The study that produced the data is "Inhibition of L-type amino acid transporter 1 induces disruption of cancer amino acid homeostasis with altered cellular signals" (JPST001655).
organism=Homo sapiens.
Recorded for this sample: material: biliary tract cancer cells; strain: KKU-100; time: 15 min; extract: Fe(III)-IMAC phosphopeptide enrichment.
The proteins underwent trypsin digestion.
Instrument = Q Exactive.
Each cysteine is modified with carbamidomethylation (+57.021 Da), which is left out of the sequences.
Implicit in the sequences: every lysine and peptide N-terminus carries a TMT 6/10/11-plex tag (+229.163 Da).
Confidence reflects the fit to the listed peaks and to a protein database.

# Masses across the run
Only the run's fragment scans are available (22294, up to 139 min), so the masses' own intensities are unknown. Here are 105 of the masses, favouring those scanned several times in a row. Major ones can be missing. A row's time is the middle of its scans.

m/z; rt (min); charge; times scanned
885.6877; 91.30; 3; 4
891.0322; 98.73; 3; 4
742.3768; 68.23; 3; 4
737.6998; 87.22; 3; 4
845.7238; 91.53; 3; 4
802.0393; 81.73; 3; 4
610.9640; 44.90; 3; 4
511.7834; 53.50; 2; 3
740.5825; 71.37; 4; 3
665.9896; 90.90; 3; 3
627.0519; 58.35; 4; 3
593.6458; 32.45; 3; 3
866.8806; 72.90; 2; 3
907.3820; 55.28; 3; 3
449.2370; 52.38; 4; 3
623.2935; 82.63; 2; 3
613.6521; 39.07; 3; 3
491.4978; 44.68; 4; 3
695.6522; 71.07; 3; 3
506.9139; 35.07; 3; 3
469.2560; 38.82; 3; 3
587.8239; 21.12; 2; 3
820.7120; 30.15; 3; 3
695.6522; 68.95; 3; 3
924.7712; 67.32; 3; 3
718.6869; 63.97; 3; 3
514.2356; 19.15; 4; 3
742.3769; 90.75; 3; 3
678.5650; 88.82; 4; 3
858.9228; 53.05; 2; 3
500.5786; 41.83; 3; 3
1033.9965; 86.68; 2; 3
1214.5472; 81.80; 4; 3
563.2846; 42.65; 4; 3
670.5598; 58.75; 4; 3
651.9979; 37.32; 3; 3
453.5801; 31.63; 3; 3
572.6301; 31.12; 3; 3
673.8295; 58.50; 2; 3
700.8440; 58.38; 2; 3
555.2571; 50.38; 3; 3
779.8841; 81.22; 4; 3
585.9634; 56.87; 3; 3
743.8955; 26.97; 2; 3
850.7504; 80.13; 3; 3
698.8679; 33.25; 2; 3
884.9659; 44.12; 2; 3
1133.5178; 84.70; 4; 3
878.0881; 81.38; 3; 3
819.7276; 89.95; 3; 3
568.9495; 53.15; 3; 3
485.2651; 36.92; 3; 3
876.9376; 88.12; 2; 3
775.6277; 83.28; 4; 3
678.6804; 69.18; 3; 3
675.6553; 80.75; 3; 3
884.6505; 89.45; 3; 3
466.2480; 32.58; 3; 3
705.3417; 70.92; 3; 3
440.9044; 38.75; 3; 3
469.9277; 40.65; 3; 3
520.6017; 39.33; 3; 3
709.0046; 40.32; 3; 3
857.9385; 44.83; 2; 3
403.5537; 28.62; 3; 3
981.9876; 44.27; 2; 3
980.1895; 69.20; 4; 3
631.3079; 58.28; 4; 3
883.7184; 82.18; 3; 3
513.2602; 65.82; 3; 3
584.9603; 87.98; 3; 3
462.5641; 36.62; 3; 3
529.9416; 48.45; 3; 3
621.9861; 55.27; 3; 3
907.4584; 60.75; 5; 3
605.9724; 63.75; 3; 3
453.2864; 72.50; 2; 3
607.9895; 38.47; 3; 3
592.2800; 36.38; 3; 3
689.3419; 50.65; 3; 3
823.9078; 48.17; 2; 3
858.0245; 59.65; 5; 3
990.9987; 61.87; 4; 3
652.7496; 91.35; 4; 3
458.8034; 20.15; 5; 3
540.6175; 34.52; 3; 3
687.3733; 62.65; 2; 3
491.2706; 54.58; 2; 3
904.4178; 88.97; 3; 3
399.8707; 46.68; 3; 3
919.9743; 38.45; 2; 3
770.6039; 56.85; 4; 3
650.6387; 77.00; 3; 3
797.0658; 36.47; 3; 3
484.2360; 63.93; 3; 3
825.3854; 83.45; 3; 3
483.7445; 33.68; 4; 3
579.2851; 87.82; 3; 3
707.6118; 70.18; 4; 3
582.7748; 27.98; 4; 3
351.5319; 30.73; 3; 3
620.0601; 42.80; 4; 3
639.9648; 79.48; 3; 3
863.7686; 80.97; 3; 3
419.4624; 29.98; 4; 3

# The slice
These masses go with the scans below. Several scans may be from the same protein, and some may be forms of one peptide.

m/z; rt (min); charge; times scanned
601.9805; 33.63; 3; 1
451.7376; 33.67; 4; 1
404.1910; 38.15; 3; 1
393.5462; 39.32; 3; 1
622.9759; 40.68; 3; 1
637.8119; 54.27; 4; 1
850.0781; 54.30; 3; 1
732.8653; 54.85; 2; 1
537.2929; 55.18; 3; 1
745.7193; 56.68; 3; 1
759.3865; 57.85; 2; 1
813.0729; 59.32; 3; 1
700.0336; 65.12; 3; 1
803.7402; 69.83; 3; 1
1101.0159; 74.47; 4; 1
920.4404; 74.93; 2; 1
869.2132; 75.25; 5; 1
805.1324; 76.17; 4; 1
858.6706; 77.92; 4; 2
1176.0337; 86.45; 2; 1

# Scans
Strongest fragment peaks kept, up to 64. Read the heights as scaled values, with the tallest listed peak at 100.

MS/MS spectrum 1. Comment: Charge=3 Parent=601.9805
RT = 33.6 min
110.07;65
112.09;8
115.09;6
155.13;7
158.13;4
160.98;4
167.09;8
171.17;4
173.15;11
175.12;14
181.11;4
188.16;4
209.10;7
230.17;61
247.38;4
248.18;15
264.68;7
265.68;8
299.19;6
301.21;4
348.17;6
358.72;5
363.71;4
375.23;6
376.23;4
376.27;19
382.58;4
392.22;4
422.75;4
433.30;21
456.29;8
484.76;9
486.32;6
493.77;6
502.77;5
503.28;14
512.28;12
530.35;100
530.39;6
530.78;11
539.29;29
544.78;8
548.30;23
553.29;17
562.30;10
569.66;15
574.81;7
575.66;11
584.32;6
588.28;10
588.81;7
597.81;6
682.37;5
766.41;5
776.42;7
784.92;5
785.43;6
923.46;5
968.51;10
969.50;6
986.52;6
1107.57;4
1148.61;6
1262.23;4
Interpreted peaks: 110.07 imm(H) | 112.09 imm(R-17) | 230.17 intact tag | 264.68 b(3)^2+ | 265.68 y(3)^2+ | 299.19 b(4)-98^2+ | 301.21 b(1) | 348.17 b(4)^2+ | 363.71 b(5)-98^2+ | 376.27 y(1) | 392.22 b(6)-98^2+ | 433.30 y(2) | 484.76 b(9)-98^2+ | 530.35 y(3) | 553.29 b(10)-98^2+ | 588.81 b(11)-98^2+ | 968.51 b(9)-98
Peptide matches:
- AARS(+79.97)EGAGGHAPGK	confident

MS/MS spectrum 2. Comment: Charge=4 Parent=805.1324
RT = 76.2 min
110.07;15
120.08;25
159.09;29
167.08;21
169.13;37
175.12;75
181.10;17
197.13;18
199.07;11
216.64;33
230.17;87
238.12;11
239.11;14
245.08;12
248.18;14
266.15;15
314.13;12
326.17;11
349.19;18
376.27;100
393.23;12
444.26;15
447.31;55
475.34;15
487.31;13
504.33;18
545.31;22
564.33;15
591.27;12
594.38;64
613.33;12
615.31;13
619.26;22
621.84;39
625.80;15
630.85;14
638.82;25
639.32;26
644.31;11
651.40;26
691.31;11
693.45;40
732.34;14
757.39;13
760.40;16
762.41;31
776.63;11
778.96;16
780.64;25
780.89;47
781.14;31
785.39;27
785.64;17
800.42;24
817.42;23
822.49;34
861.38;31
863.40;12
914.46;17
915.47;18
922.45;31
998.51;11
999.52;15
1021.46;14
Interpreted peaks: no ion series assigned
Peptide matches: unknown

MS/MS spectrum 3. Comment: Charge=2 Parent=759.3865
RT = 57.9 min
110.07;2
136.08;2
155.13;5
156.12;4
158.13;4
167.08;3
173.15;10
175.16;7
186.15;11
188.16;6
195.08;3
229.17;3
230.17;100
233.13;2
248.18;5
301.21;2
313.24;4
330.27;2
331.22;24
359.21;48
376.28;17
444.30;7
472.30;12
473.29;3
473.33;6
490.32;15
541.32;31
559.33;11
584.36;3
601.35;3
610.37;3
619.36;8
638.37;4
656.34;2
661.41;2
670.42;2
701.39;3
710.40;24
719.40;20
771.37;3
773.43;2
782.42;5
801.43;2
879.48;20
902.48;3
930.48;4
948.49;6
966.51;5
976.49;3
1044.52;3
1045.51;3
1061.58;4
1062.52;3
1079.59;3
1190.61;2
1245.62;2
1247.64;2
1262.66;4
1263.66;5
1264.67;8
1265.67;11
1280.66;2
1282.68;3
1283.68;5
Interpreted peaks: 136.08 imm(Y) | 230.17 intact tag | 331.22 a(1) | 359.21 b(1) | 376.28 y(1) | 444.30 a(2) | 472.30 b(2) | 473.29 y(2)-17 | 490.32 y(2) | 541.32 b(3)-98 | 601.35 y(3)-18 | 619.36 y(3) | 638.37 b(4)-98 | 710.40 prec-98^2+ | 782.42 y(4) | 801.43 b(5)-98 | 879.48 y(5) | 930.48 b(6)-98 | 948.49 y(6)-98 | 1044.52 b(7)-98 | 1061.58 y(7)-98
Peptide matches:
- EIS(+79.97)PYENK	confident

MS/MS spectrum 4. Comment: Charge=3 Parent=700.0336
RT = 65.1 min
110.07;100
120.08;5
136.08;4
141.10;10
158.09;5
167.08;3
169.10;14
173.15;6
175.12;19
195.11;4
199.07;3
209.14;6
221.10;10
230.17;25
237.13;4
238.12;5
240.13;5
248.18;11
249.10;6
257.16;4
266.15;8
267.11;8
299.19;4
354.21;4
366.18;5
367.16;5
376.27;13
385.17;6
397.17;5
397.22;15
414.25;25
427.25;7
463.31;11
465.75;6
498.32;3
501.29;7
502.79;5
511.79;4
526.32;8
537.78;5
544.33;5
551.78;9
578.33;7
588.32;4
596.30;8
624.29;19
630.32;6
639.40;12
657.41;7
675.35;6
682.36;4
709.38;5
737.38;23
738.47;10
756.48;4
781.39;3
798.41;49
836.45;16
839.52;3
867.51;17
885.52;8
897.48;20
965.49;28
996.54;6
Interpreted peaks: 110.07 imm(H) | 141.10 int(PA-28) | 158.09 y(1)-17 | 169.10 int(PA) | 175.12 y(1) | 209.14 int(HV-28) | 230.17 intact tag | 237.13 int(HV) | 240.13 int(PAA) | 249.10 int(EH-18) | 267.11 int(EH) | 366.18 int(VEH) | 385.17 int(PASE) | 397.17 b(1) | 397.22 y(4)-17 | 414.25 y(4) | 427.25 b(2)-98 | 502.79 b(7)-98^2+ | 526.32 b(3)-98 | 551.78 b(7)^2+ | 596.30 a(3) | 624.29 b(3) | 630.32 y(6) | 639.40 b(4)-98 | 709.38 a(4) | 737.38 b(4) | 738.47 b(5)-98 | 781.39 y(8)-17 | 798.41 y(8) | 836.45 b(5) | 867.51 b(6)-98 | 897.48 y(9) | 965.49 b(6) | 996.54 y(10)
Peptide matches:
- S(+79.97)QVLVEHVVPASEPAAR	confident

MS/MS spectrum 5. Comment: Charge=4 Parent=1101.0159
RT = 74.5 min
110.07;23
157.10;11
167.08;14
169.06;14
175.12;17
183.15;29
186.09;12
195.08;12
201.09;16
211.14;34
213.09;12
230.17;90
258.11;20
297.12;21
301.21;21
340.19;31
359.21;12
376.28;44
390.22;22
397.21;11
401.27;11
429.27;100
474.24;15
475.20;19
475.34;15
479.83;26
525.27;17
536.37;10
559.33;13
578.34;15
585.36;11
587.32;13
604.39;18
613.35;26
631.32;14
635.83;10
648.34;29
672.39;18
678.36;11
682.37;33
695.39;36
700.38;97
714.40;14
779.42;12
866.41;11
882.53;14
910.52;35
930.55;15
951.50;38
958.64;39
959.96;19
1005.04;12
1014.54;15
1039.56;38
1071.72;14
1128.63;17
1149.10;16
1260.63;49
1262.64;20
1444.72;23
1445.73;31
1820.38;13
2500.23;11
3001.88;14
Interpreted peaks: 110.07 imm(H) | 157.10 int(GV) | 175.12 y(1) | 183.15 int(PL-28) | 186.09 int(GQ) | 201.09 int(AE) | 211.14 int(PL) | 213.09 int(PD) | 230.17 intact tag | 258.11 int(QE) | 301.21 b(1) | 340.19 int(PLE) | 397.21 int(PLEG) | 401.27 a(2) | 429.27 b(2) | 525.27 int(PLEGQ) | 585.36 a(4) | 613.35 b(4) | 672.39 a(5) | 678.36 y(5)-17 | 682.37 b(5)-18 | 695.39 y(5) | 700.38 b(5) | 779.42 b(6)-18 | 882.53 a(7) | 910.52 b(7) | 951.50 y(7) | 959.96 y(18)-98^2+ | 1039.56 b(8) | 1260.63 y(10) | 1444.72 y(12) | 1445.73 y(12) isotope
Peptide matches:
- AQPSSPLEGQAEGVETTGSQEAPGGGHS(+79.97)PSPPDQQPIYFR with an M+1 precursor	probable

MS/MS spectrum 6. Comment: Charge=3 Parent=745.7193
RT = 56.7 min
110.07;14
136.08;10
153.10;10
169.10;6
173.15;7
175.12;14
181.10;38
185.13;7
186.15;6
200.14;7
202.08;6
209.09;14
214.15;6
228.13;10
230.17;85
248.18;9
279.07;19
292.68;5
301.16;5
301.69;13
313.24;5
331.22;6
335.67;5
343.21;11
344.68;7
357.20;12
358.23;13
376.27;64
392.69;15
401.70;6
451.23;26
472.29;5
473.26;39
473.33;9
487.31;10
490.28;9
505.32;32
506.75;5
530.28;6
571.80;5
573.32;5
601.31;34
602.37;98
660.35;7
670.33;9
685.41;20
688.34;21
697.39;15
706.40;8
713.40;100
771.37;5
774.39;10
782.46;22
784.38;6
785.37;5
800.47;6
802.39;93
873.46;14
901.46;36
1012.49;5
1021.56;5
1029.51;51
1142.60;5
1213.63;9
Interpreted peaks: 169.10 int(AP) | 185.13 int(IA) | 200.14 int(VQ-28) | 202.08 int(SN) | 228.13 int(VQ) | 230.17 intact tag | 279.07 int(PT(+79.97)) | 292.68 y(3)-18^2+ | 301.69 y(3)^2+ | 343.21 y(4)-98^2+ | 358.23 b(1) | 376.27 y(1) | 473.26 b(2) | 487.31 y(2)-18 | 505.32 y(2) | 573.32 a(3) | 601.31 b(3) | 602.37 y(3) | 660.35 a(4) | 670.33 b(4)-18 | 685.41 y(4)-98 | 688.34 b(4) | 774.39 a(5) | 782.46 y(5)-98 | 784.38 b(5)-18 | 802.39 b(5) | 873.46 a(6) | 901.46 b(6) | 1012.49 b(7)-17 | 1029.51 b(7) | 1142.60 b(8) | 1213.63 b(9)
Peptide matches:
- QDQSNVQIAAAPT(+79.97)PEK	confident

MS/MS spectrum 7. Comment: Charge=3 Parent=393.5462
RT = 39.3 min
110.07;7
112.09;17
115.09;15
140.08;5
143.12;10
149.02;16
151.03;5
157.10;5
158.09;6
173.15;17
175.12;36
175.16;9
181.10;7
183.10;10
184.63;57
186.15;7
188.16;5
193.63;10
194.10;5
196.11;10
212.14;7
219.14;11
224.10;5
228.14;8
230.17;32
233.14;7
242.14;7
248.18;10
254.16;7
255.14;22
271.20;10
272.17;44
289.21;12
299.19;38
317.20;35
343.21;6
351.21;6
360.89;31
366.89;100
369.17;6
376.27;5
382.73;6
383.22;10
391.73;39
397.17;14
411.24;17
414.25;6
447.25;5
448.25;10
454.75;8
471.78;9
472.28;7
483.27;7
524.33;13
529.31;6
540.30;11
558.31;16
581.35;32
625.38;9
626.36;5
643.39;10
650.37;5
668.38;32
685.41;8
Interpreted peaks: 112.09 imm(R-17) | 158.09 y(1)-17 | 175.12 y(1) | 230.17 intact tag | 254.16 y(2)-18 | 255.14 y(2)-17 | 272.17 y(2) | 343.21 y(6)^2+ | 360.89 prec-98^3+ | 369.17 a(1) | 382.73 y(7)-18^2+ | 383.22 y(7)-17^2+ | 391.73 y(7)^2+ | 397.17 b(1) | 411.24 y(3)-17 | 414.25 int(SGLR) | 483.27 b(3)-98 | 524.33 y(4)-17 | 540.30 b(4)-98 | 581.35 y(5)-17 | 668.38 y(6)-17 | 685.41 y(6)
Peptide matches:
- S(+79.97)PSGLRPR	confident

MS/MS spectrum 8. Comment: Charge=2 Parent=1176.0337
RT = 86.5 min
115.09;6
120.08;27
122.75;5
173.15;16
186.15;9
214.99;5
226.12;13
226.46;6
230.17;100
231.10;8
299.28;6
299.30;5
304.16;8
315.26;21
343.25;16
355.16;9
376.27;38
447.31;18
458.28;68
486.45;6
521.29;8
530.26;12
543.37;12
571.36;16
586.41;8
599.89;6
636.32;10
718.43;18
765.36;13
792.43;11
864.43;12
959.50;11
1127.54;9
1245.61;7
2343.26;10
Interpreted peaks: 120.08 imm(F) | 230.17 intact tag | 315.26 a(1) | 343.25 b(1) | 376.27 y(1) | 447.31 y(2) | 458.28 b(2) | 543.37 a(3) | 571.36 b(3) | 718.43 b(4) | 792.43 y(5) | 959.50 b(7)-98
Peptide matches:
- IDLFGS(+79.97)DDEEESEEAK	confident

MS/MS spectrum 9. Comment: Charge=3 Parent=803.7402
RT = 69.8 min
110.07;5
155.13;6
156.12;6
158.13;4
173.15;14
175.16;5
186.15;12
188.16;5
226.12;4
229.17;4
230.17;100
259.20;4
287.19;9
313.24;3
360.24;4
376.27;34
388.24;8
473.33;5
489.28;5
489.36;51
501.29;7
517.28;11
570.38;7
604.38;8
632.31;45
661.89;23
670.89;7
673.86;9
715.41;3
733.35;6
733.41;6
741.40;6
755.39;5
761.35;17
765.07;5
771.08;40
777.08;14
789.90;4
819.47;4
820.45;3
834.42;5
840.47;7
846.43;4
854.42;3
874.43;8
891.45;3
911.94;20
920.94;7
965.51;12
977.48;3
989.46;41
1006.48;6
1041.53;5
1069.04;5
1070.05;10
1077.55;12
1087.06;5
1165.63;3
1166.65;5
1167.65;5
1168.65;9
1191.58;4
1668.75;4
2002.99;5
Interpreted peaks: 230.17 intact tag | 259.20 a(1) | 287.19 b(1) | 360.24 a(2) | 376.27 y(1) | 388.24 b(2) | 489.28 a(3) | 489.36 y(2) | 517.28 b(3) | 604.38 y(3) | 632.31 b(4) | 661.89 y(7)-98^2+ | 673.86 b(8)^2+ | 715.41 y(4)-18 | 733.35 a(5) | 755.39 b(9)^2+ | 761.35 b(5) | 771.08 prec-98^3+ | 789.90 b(10)-98^2+ | 840.47 y(10)-98^2+ | 846.43 a(6) | 854.42 b(11)-98^2+ | 874.43 b(6) | 911.94 b(12)-98^2+ | 965.51 y(6)-98 | 989.46 b(7)
Peptide matches:
- GTEDELDKYS(+79.97)EDLK	confident

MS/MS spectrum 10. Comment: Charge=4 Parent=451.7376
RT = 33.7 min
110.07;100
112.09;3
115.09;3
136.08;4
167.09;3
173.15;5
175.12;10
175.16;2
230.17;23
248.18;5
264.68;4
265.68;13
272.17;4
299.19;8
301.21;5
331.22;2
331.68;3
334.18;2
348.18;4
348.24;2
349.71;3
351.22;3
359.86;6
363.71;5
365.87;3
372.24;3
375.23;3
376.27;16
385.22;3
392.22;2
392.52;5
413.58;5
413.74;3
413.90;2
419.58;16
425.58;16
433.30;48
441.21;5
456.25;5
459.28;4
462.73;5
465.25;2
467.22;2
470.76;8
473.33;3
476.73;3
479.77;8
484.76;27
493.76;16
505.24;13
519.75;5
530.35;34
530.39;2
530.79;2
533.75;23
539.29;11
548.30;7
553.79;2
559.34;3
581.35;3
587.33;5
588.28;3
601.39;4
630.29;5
The same neutral mass as scan 1, at another charge and at about the same time. The peaks in common include that scan's b(1), b(3)^2+, b(4)^2+, y(1), y(2), y(3) and y(3)^2+.
Interpreted peaks: 110.07 imm(H) | 112.09 imm(R-17) | 230.17 intact tag | 264.68 b(3)^2+ | 265.68 y(3)^2+ | 299.19 b(4)-98^2+ | 301.21 b(1) | 348.18 b(4)^2+ | 363.71 b(5)-98^2+ | 372.24 b(2) | 376.27 y(1) | 392.22 b(6)-98^2+ | 433.30 y(2) | 441.21 b(6)^2+ | 456.25 b(8)-98^2+ | 476.73 b(7)^2+ | 484.76 b(9)-98^2+ | 505.24 b(8)^2+ | 530.35 y(3) | 533.75 b(9)^2+ | 601.39 y(4) | 630.29 y(11)-17^2+
Peptide matches:
- AARS(+79.97)EGAGGHAPGK	confident

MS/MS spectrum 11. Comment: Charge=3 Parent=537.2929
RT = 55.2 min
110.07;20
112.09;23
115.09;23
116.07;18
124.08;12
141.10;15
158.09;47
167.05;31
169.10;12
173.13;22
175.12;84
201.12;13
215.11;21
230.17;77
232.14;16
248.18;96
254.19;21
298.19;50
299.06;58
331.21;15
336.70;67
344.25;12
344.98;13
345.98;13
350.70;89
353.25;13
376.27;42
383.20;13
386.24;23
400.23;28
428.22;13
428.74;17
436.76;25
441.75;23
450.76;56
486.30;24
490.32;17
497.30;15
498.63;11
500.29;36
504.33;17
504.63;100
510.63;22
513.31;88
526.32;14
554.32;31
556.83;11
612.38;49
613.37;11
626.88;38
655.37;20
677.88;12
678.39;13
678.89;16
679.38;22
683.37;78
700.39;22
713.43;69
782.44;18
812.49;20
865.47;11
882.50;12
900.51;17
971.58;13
Interpreted peaks: 112.09 imm(R-17) | 158.09 y(1)-17 | 173.13 int(VT-28) | 175.12 y(1) | 201.12 int(VT) | 215.11 y(2)-17 | 230.17 intact tag | 232.14 y(2) | 331.21 y(3) | 350.70 b(4)^2+ | 400.23 b(5)^2+ | 441.75 b(6)-18^2+ | 450.76 b(6)^2+ | 497.30 b(2)-17 | 500.29 b(7)^2+ | 504.63 prec-98^3+ | 513.31 y(5)-98 | 554.32 b(3)-17 | 556.83 b(8)^2+ | 612.38 y(6)-98 | 683.37 b(4)-17 | 700.39 b(4) | 713.43 y(7)-98 | 782.44 b(5)-17 | 812.49 y(8)-98 | 882.50 b(6)-18 | 900.51 b(6)
Peptide matches:
- RQGEVTVLS(+79.97)VGR	confident

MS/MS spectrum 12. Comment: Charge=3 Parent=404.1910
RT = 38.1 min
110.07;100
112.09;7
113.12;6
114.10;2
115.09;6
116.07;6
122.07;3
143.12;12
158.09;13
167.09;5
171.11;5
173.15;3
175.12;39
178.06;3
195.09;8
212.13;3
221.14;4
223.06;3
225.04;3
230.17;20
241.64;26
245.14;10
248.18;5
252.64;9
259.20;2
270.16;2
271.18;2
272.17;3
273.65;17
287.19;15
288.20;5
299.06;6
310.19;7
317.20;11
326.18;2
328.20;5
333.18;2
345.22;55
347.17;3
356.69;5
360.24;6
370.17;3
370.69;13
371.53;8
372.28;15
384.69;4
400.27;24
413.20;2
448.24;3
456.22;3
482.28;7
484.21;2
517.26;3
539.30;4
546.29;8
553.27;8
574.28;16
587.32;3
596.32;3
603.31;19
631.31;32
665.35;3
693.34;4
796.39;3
Interpreted peaks: 110.07 imm(H) | 112.09 imm(R-17) | 143.12 int(GL-28) | 158.09 y(1)-17 | 167.09 int(GH-28) | 171.11 int(GL) | 175.12 y(1) | 195.09 int(GH) | 230.17 intact tag | 241.64 y(4)^2+ | 270.16 y(5)^2+ | 271.18 y(2)-17 | 288.20 y(2) | 317.20 b(1) | 328.20 y(3)-17 | 333.18 y(7)-98^2+ | 345.22 y(3) | 371.53 prec-98^3+ | 384.69 b(6)-98^2+ | 413.20 b(7)-98^2+ | 448.24 b(2) | 482.28 y(4) | 517.26 b(3)-98 | 539.30 y(5) | 574.28 b(4)-98 | 596.32 y(6) | 631.31 b(5)-98 | 665.35 y(7)-98 | 796.39 y(8)-98
Peptide matches:
- SMS(+79.97)GGHGLR	confident

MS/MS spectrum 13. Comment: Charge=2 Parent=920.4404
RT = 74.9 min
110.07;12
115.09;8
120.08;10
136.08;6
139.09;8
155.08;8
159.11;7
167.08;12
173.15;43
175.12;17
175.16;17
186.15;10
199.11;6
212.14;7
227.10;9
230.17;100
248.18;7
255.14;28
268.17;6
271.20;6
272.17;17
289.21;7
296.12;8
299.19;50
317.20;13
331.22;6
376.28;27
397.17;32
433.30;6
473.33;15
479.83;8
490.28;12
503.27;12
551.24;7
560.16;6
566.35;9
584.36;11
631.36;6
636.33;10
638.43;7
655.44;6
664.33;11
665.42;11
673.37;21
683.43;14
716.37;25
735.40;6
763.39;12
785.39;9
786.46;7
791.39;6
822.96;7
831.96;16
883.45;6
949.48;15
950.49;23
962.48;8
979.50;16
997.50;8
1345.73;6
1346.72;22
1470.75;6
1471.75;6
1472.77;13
Interpreted peaks: 120.08 imm(F) | 175.12 y(1) | 230.17 intact tag | 255.14 y(2)-17 | 268.17 int(PGL) | 272.17 y(2) | 397.17 b(1) | 490.28 y(4) | 551.24 b(3) | 566.35 b(4)-98 | 636.33 a(4) | 664.33 b(4) | 665.42 b(5)-98 | 673.37 y(13)-98^2+ | 716.37 y(6) | 735.40 a(5) | 763.39 b(5) | 785.39 y(7)-98 | 979.50 y(9)-98 | 1345.73 y(13)-98
Peptide matches:
- S(+79.97)PGLVPPS(+79.97)PEFAPR	confident

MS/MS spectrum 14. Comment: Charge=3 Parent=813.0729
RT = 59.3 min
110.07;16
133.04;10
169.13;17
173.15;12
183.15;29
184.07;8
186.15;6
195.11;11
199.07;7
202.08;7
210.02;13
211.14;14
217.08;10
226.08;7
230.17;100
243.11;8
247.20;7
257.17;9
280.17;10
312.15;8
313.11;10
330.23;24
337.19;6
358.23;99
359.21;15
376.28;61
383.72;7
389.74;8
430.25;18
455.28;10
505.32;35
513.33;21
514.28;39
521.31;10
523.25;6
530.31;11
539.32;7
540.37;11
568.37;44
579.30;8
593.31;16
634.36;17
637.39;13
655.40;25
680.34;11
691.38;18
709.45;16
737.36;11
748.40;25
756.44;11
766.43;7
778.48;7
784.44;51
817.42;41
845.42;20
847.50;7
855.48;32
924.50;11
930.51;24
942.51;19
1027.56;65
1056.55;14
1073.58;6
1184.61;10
Interpreted peaks: 183.15 int(PL-28) | 184.07 int(SN-18) | 199.07 int(SE-18) | 202.08 int(SN) | 211.14 int(PL) | 217.08 int(SE) | 230.17 intact tag | 243.11 int(NQ) | 330.23 a(1) | 337.19 y(4)-18^2+ | 358.23 b(1) | 376.28 y(1) | 455.28 b(2) | 505.32 y(2) | 514.28 y(8)-98^2+ | 540.37 a(3) | 568.37 b(3) | 634.36 y(3) | 637.39 b(4)-18 | 655.40 b(4) | 691.38 y(4) | 748.40 y(5) | 756.44 a(5) | 766.43 b(5)-18 | 784.44 b(5) | 817.42 y(6)-98 | 855.48 b(6) | 924.50 b(7)-18 | 930.51 y(7)-98 | 942.51 b(7) | 1027.56 y(8)-98 | 1056.55 b(8) | 1184.61 b(9)
Peptide matches:
- QPLSEASNQQPLS(+79.97)GGEEK	confident

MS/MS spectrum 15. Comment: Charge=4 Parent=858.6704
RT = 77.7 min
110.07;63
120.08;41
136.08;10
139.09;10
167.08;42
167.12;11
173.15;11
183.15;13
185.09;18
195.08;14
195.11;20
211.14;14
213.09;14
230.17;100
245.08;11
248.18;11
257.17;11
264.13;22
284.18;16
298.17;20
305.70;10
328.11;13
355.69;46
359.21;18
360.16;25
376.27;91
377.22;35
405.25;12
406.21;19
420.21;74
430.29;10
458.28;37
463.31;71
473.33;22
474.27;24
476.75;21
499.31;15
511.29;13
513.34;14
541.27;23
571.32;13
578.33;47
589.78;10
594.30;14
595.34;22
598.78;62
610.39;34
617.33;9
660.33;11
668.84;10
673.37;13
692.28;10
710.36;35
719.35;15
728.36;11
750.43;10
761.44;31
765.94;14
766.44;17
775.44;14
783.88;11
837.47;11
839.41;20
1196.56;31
Interpreted peaks: 110.07 imm(H) | 167.08 int(SP-18) | 167.12 int(PP-28) | 183.15 int(LP-28) | 185.09 int(SP) | 195.11 int(PP) | 211.14 int(LP) | 230.17 intact tag | 245.08 int(DE) | 257.17 y(2)^2+ | 298.17 b(3)^2+ | 305.70 y(3)^2+ | 355.69 b(4)^2+ | 359.21 b(1) | 376.27 y(1) | 405.25 int(PPPL) | 420.21 b(5)^2+ | 430.29 a(2) | 458.28 b(2) | 476.75 b(6)^2+ | 513.34 y(2) | 541.27 b(7)^2+ | 589.78 b(8)-18^2+ | 595.34 b(3) | 598.78 b(8)^2+ | 610.39 y(3) | 710.36 b(4) | 839.41 b(5) | 1196.56 b(8)
Peptide matches:
- EVHDELEDLPS(+79.97)PPPPLS(+79.97)PPPTTSPHK	possible
- EVHDELEDLPS(+79.97)PPPPLSPPPTTS(+79.97)PHK	unlikely
- EVHDELEDLPSPPPPLS(+79.97)PPPTTS(+79.97)PHK	unlikely

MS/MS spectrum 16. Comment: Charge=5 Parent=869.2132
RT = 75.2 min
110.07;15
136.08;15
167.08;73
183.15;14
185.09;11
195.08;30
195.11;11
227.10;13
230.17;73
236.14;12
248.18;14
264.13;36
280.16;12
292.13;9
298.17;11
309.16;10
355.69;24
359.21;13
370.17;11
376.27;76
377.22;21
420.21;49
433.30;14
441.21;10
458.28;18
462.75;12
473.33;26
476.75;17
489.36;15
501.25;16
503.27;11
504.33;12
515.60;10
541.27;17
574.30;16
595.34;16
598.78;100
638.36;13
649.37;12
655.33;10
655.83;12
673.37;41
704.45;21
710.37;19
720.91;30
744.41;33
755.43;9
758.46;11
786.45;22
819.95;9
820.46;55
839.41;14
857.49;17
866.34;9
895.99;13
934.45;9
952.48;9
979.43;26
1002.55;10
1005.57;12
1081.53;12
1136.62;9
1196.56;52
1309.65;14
Interpreted peaks: 110.07 imm(H) | 230.17 intact tag | 298.17 b(3)^2+ | 355.69 b(4)^2+ | 359.21 b(1) | 376.27 y(1) | 420.21 b(5)^2+ | 458.28 b(2) | 476.75 b(6)^2+ | 541.27 b(7)^2+ | 595.34 b(3) | 598.78 b(8)^2+ | 655.33 b(9)^2+ | 655.83 b(9)^2+ isotope | 710.37 b(4) | 720.91 y(8)^2+ | 755.43 y(9)-98^2+ | 839.41 b(5) | 952.48 b(6) | 1081.53 b(7) | 1196.56 b(8) | 1309.65 b(9)
Peptide matches:
- EVHDELEDLPS(+79.97)PPPPLS(+79.97)PPPTTS(+79.97)PHKQTEDK	possible
- EVHDELEDLPS(+79.97)PPPPLSPPPTT(+79.97)S(+79.97)PHKQTEDK	unlikely
- EVHDELEDLPS(+79.97)PPPPLSPPPT(+79.97)TS(+79.97)PHKQTEDK	unlikely
- EVHDELEDLPSPPPPLS(+79.97)PPPTT(+79.97)S(+79.97)PHKQTEDK	unlikely

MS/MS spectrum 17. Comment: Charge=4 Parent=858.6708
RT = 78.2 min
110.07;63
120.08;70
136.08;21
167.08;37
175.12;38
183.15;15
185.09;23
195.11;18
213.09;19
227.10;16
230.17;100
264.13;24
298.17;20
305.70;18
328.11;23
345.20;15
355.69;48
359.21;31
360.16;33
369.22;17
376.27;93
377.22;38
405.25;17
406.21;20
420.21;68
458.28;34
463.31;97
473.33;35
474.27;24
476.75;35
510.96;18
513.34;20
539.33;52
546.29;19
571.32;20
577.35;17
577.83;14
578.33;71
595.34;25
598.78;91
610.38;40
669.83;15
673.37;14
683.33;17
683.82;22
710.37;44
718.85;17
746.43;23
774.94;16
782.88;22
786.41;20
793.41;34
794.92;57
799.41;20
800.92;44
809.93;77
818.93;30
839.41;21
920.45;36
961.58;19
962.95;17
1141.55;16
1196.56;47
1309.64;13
Interpreted peaks: 110.07 imm(H) | 230.17 intact tag | 298.17 b(3)^2+ | 305.70 y(3)^2+ | 355.69 b(4)^2+ | 359.21 b(1) | 376.27 y(1) | 405.25 int(PPPL) | 420.21 b(5)^2+ | 458.28 b(2) | 476.75 b(6)^2+ | 513.34 y(2) | 595.34 b(3) | 598.78 b(8)^2+ | 610.38 y(3) | 710.37 b(4) | 839.41 b(5) | 1196.56 b(8) | 1309.64 b(9)
Peptide matches:
- EVHDELEDLPS(+79.97)PPPPLS(+79.97)PPPTTSPHK	possible
- EVHDELEDLPS(+79.97)PPPPLSPPPTTS(+79.97)PHK	unlikely
- EVHDELEDLPSPPPPLS(+79.97)PPPTTS(+79.97)PHK	unlikely

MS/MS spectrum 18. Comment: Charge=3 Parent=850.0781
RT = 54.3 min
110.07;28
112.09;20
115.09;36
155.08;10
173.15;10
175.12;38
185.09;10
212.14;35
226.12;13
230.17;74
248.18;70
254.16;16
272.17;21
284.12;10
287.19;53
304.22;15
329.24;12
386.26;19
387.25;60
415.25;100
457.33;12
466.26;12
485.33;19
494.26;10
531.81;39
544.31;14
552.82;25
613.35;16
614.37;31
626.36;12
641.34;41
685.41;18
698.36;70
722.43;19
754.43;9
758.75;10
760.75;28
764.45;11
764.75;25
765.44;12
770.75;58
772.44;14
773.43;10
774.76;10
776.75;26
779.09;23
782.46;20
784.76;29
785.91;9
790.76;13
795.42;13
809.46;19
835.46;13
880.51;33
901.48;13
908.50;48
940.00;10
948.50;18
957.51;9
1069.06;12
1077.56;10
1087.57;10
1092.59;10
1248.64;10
Against scan 7, the neutral mass is about 1369.60 Da heavier. Shared peaks include scan 7's y(1), y(2) and y(6).
Interpreted peaks: 112.09 imm(R-17) | 175.12 y(1) | 230.17 intact tag | 254.16 y(2)-18 | 272.17 y(2) | 284.12 int(PEG) | 287.19 b(1) | 387.25 a(2) | 415.25 b(2) | 494.26 int(PEGPL) | 552.82 y(10)-98^2+ | 613.35 a(4) | 641.34 b(4) | 685.41 y(6) | 698.36 b(5) | 764.45 y(7)-18 | 765.44 y(7)-17 | 782.46 y(7) | 795.42 b(6) | 880.51 a(7) | 908.50 b(7) | 1092.59 b(9) | 1248.64 b(11)-98
Peptide matches:
- GQPEGPLPSSS(+79.97)PRS(+79.97)PSGLRPR	probable
- GQPEGPLPSS(+79.97)SPRS(+79.97)PSGLRPR	unlikely

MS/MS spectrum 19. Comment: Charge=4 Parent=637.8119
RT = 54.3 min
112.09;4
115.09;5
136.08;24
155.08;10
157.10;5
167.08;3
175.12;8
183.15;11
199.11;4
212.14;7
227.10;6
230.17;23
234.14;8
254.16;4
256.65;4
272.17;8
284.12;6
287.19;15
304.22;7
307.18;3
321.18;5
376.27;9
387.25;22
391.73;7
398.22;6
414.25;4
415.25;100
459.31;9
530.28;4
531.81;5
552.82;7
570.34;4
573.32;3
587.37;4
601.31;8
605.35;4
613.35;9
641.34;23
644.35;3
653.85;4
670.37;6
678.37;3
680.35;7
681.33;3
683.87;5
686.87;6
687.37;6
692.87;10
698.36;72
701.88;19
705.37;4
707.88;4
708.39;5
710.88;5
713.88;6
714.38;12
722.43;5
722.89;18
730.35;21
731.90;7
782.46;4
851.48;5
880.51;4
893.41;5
Same neutral mass as scan 18, in a different charge state and at about the same time. Shared peaks include scan 18's b(1), b(2), b(4), b(5), y(1), y(2) and y(7).
Interpreted peaks: 112.09 imm(R-17) | 155.08 int(GP) | 175.12 y(1) | 199.11 int(PE-28) | 227.10 int(PE) | 230.17 intact tag | 254.16 y(2)-18 | 272.17 y(2) | 284.12 int(PEG) | 287.19 b(1) | 387.25 a(2) | 391.73 y(7)^2+ | 398.22 b(2)-17 | 414.25 int(SGLR) | 415.25 b(2) | 552.82 y(10)-98^2+ | 613.35 a(4) | 641.34 b(4) | 670.37 a(5) | 680.35 b(5)-18 | 698.36 b(5) | 782.46 y(7) | 851.48 y(8)-98
Peptide matches:
- GQPEGPLPSSS(+79.97)PRS(+79.97)PSGLRPR	likely
- GQPEGPLPS(+79.97)SSPRS(+79.97)PSGLRPR	unlikely
- GQPEGPLPSS(+79.97)SPRS(+79.97)PSGLRPR	unlikely

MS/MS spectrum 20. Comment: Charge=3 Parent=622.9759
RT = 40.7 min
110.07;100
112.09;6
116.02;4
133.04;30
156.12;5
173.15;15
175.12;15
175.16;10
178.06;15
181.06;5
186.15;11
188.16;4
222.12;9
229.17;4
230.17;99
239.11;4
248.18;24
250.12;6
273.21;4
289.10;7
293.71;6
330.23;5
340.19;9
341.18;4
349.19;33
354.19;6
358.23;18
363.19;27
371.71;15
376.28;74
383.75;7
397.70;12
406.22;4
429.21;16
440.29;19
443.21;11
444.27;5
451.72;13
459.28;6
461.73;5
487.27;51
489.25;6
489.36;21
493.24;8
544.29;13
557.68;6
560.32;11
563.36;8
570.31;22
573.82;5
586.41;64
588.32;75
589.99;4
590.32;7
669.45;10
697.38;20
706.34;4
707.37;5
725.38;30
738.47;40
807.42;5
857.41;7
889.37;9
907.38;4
Interpreted peaks: 110.07 imm(H) | 133.04 imm(C(cam)) | 230.17 intact tag | 239.11 int(TH) | 289.10 int(CQ) | 293.71 y(3)^2+ | 330.23 a(1) | 354.19 b(4)-18^2+ | 358.23 b(1) | 363.19 b(4)^2+ | 376.28 y(1) | 443.21 b(5)^2+ | 459.28 a(2) | 487.27 b(2) | 489.36 y(2) | 560.32 a(3) | 570.31 b(3)-18 | 586.41 y(3) | 588.32 b(3) | 590.32 prec-98^3+ | 669.45 y(4)-98 | 697.38 a(4) | 707.37 b(4)-18 | 725.38 b(4)
Peptide matches:
- QETHCQST(+79.97)PLK	probable
- QETHCQS(+79.97)TPLK	unlikely

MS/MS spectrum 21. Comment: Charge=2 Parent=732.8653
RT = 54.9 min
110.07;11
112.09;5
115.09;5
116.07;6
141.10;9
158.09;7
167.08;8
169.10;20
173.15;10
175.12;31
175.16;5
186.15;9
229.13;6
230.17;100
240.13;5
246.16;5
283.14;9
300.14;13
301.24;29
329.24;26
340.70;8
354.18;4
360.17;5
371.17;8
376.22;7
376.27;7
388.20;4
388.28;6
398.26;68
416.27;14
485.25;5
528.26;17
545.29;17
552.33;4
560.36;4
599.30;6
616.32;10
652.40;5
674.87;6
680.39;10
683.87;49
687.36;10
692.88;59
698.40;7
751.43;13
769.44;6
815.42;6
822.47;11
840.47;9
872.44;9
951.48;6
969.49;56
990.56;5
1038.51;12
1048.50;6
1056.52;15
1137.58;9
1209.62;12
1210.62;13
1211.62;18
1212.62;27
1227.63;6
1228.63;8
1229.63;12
Interpreted peaks: 112.09 imm(R-17) | 141.10 int(AP-28) | 158.09 y(1)-17 | 169.10 int(AP) | 175.12 y(1) | 229.13 y(2)-17 | 230.17 intact tag | 240.13 int(AAP) | 246.16 y(2) | 283.14 int(PGQ) | 300.14 int(PAM) | 301.24 a(1) | 329.24 b(1) | 354.18 int(PGQA) | 360.17 y(3)-17 | 371.17 int(APAM) | 398.26 b(2)-98 | 485.25 y(10)^2+ | 528.26 y(5)-17 | 545.29 y(5) | 552.33 b(4)-98 | 599.30 y(6)-17 | 616.32 y(6) | 680.39 b(5)-98 | 683.87 prec-98^2+ | 687.36 y(7) | 751.43 b(6)-98 | 815.42 y(8) | 822.47 b(7)-98 | 872.44 y(9) | 969.49 y(10) | 990.56 b(9)-98 | 1038.51 y(11)-98
Peptide matches:
- VS(+79.97)PGQAAPAMAR	confident

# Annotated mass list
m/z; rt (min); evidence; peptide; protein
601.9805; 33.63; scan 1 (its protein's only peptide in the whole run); AARS(+79.97)EGAGGHAPGK; PRKAB2 (rests on one peptide)
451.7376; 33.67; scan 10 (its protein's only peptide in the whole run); AARS(+79.97)EGAGGHAPGK; PRKAB2 (rests on one peptide)
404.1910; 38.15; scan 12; SMS(+79.97)GGHGLR; TSC2
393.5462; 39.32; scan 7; S(+79.97)PSGLRPR; TSC2
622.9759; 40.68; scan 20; QETHCQST(+79.97)PLK (site uncertain); ANLN
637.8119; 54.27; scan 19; GQPEGPLPSSS(+79.97)PRS(+79.97)PSGLRPR (site uncertain); TSC2
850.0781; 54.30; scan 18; GQPEGPLPSSS(+79.97)PRS(+79.97)PSGLRPR (site uncertain); TSC2
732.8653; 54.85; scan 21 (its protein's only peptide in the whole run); VS(+79.97)PGQAAPAMAR; TONSL (rests on one peptide)
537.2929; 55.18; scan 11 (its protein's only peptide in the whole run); RQGEVTVLS(+79.97)VGR; RELL1 (rests on one peptide)
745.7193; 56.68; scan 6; QDQSNVQIAAAPT(+79.97)PEK; KNL1
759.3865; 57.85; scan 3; EIS(+79.97)PYENK; KNL1
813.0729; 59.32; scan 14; QPLSEASNQQPLS(+79.97)GGEEK; ANLN
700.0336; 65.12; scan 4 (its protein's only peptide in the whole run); S(+79.97)QVLVEHVVPASEPAAR; NKD2 (rests on one peptide)
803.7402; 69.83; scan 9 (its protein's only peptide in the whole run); GTEDELDKYS(+79.97)EDLK; TPM4 (rests on one peptide)
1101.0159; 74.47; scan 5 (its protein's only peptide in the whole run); AQPSSPLEGQAEGVETTGSQEAPGGGHS(+79.97)PSPPDQQPIYFR with an M+1 precursor; ATG2A (rests on one peptide)
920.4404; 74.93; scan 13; S(+79.97)PGLVPPS(+79.97)PEFAPR; ZNF768
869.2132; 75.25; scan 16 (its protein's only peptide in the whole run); EVHDELEDLPS(+79.97)PPPPLS(+79.97)PPPTTS(+79.97)PHKQTEDK (uncertain); GPHN, if the peptide is right (rests on one peptide)
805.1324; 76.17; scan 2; unlabelled; -
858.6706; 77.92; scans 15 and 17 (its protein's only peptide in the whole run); EVHDELEDLPS(+79.97)PPPPLS(+79.97)PPPTTSPHK (only a guess); GPHN, if the peptide is right (rests on one peptide)
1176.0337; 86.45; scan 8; IDLFGS(+79.97)DDEEESEEAK; EEF1B2

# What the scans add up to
- Scans 3 and 6: 2 peptides of Outer kinetochore KNL1 complex subunit KNL1 (KNL1, Q8NG31). These scans cover residues 527-542 and 1771-1778 of its 2342 residues.
- Scans 7, 12, 18 and 19: 3 peptides of Tuberin (TSC2, P49815). These scans cover residues 1130-1138 and 1439-1459 of its 1807 residues.
- Scans 14 and 20: 2 peptides of Anillin (ANLN, Q9NQW6). These scans cover residues 42-59 and 465-475 of its 1124 residues.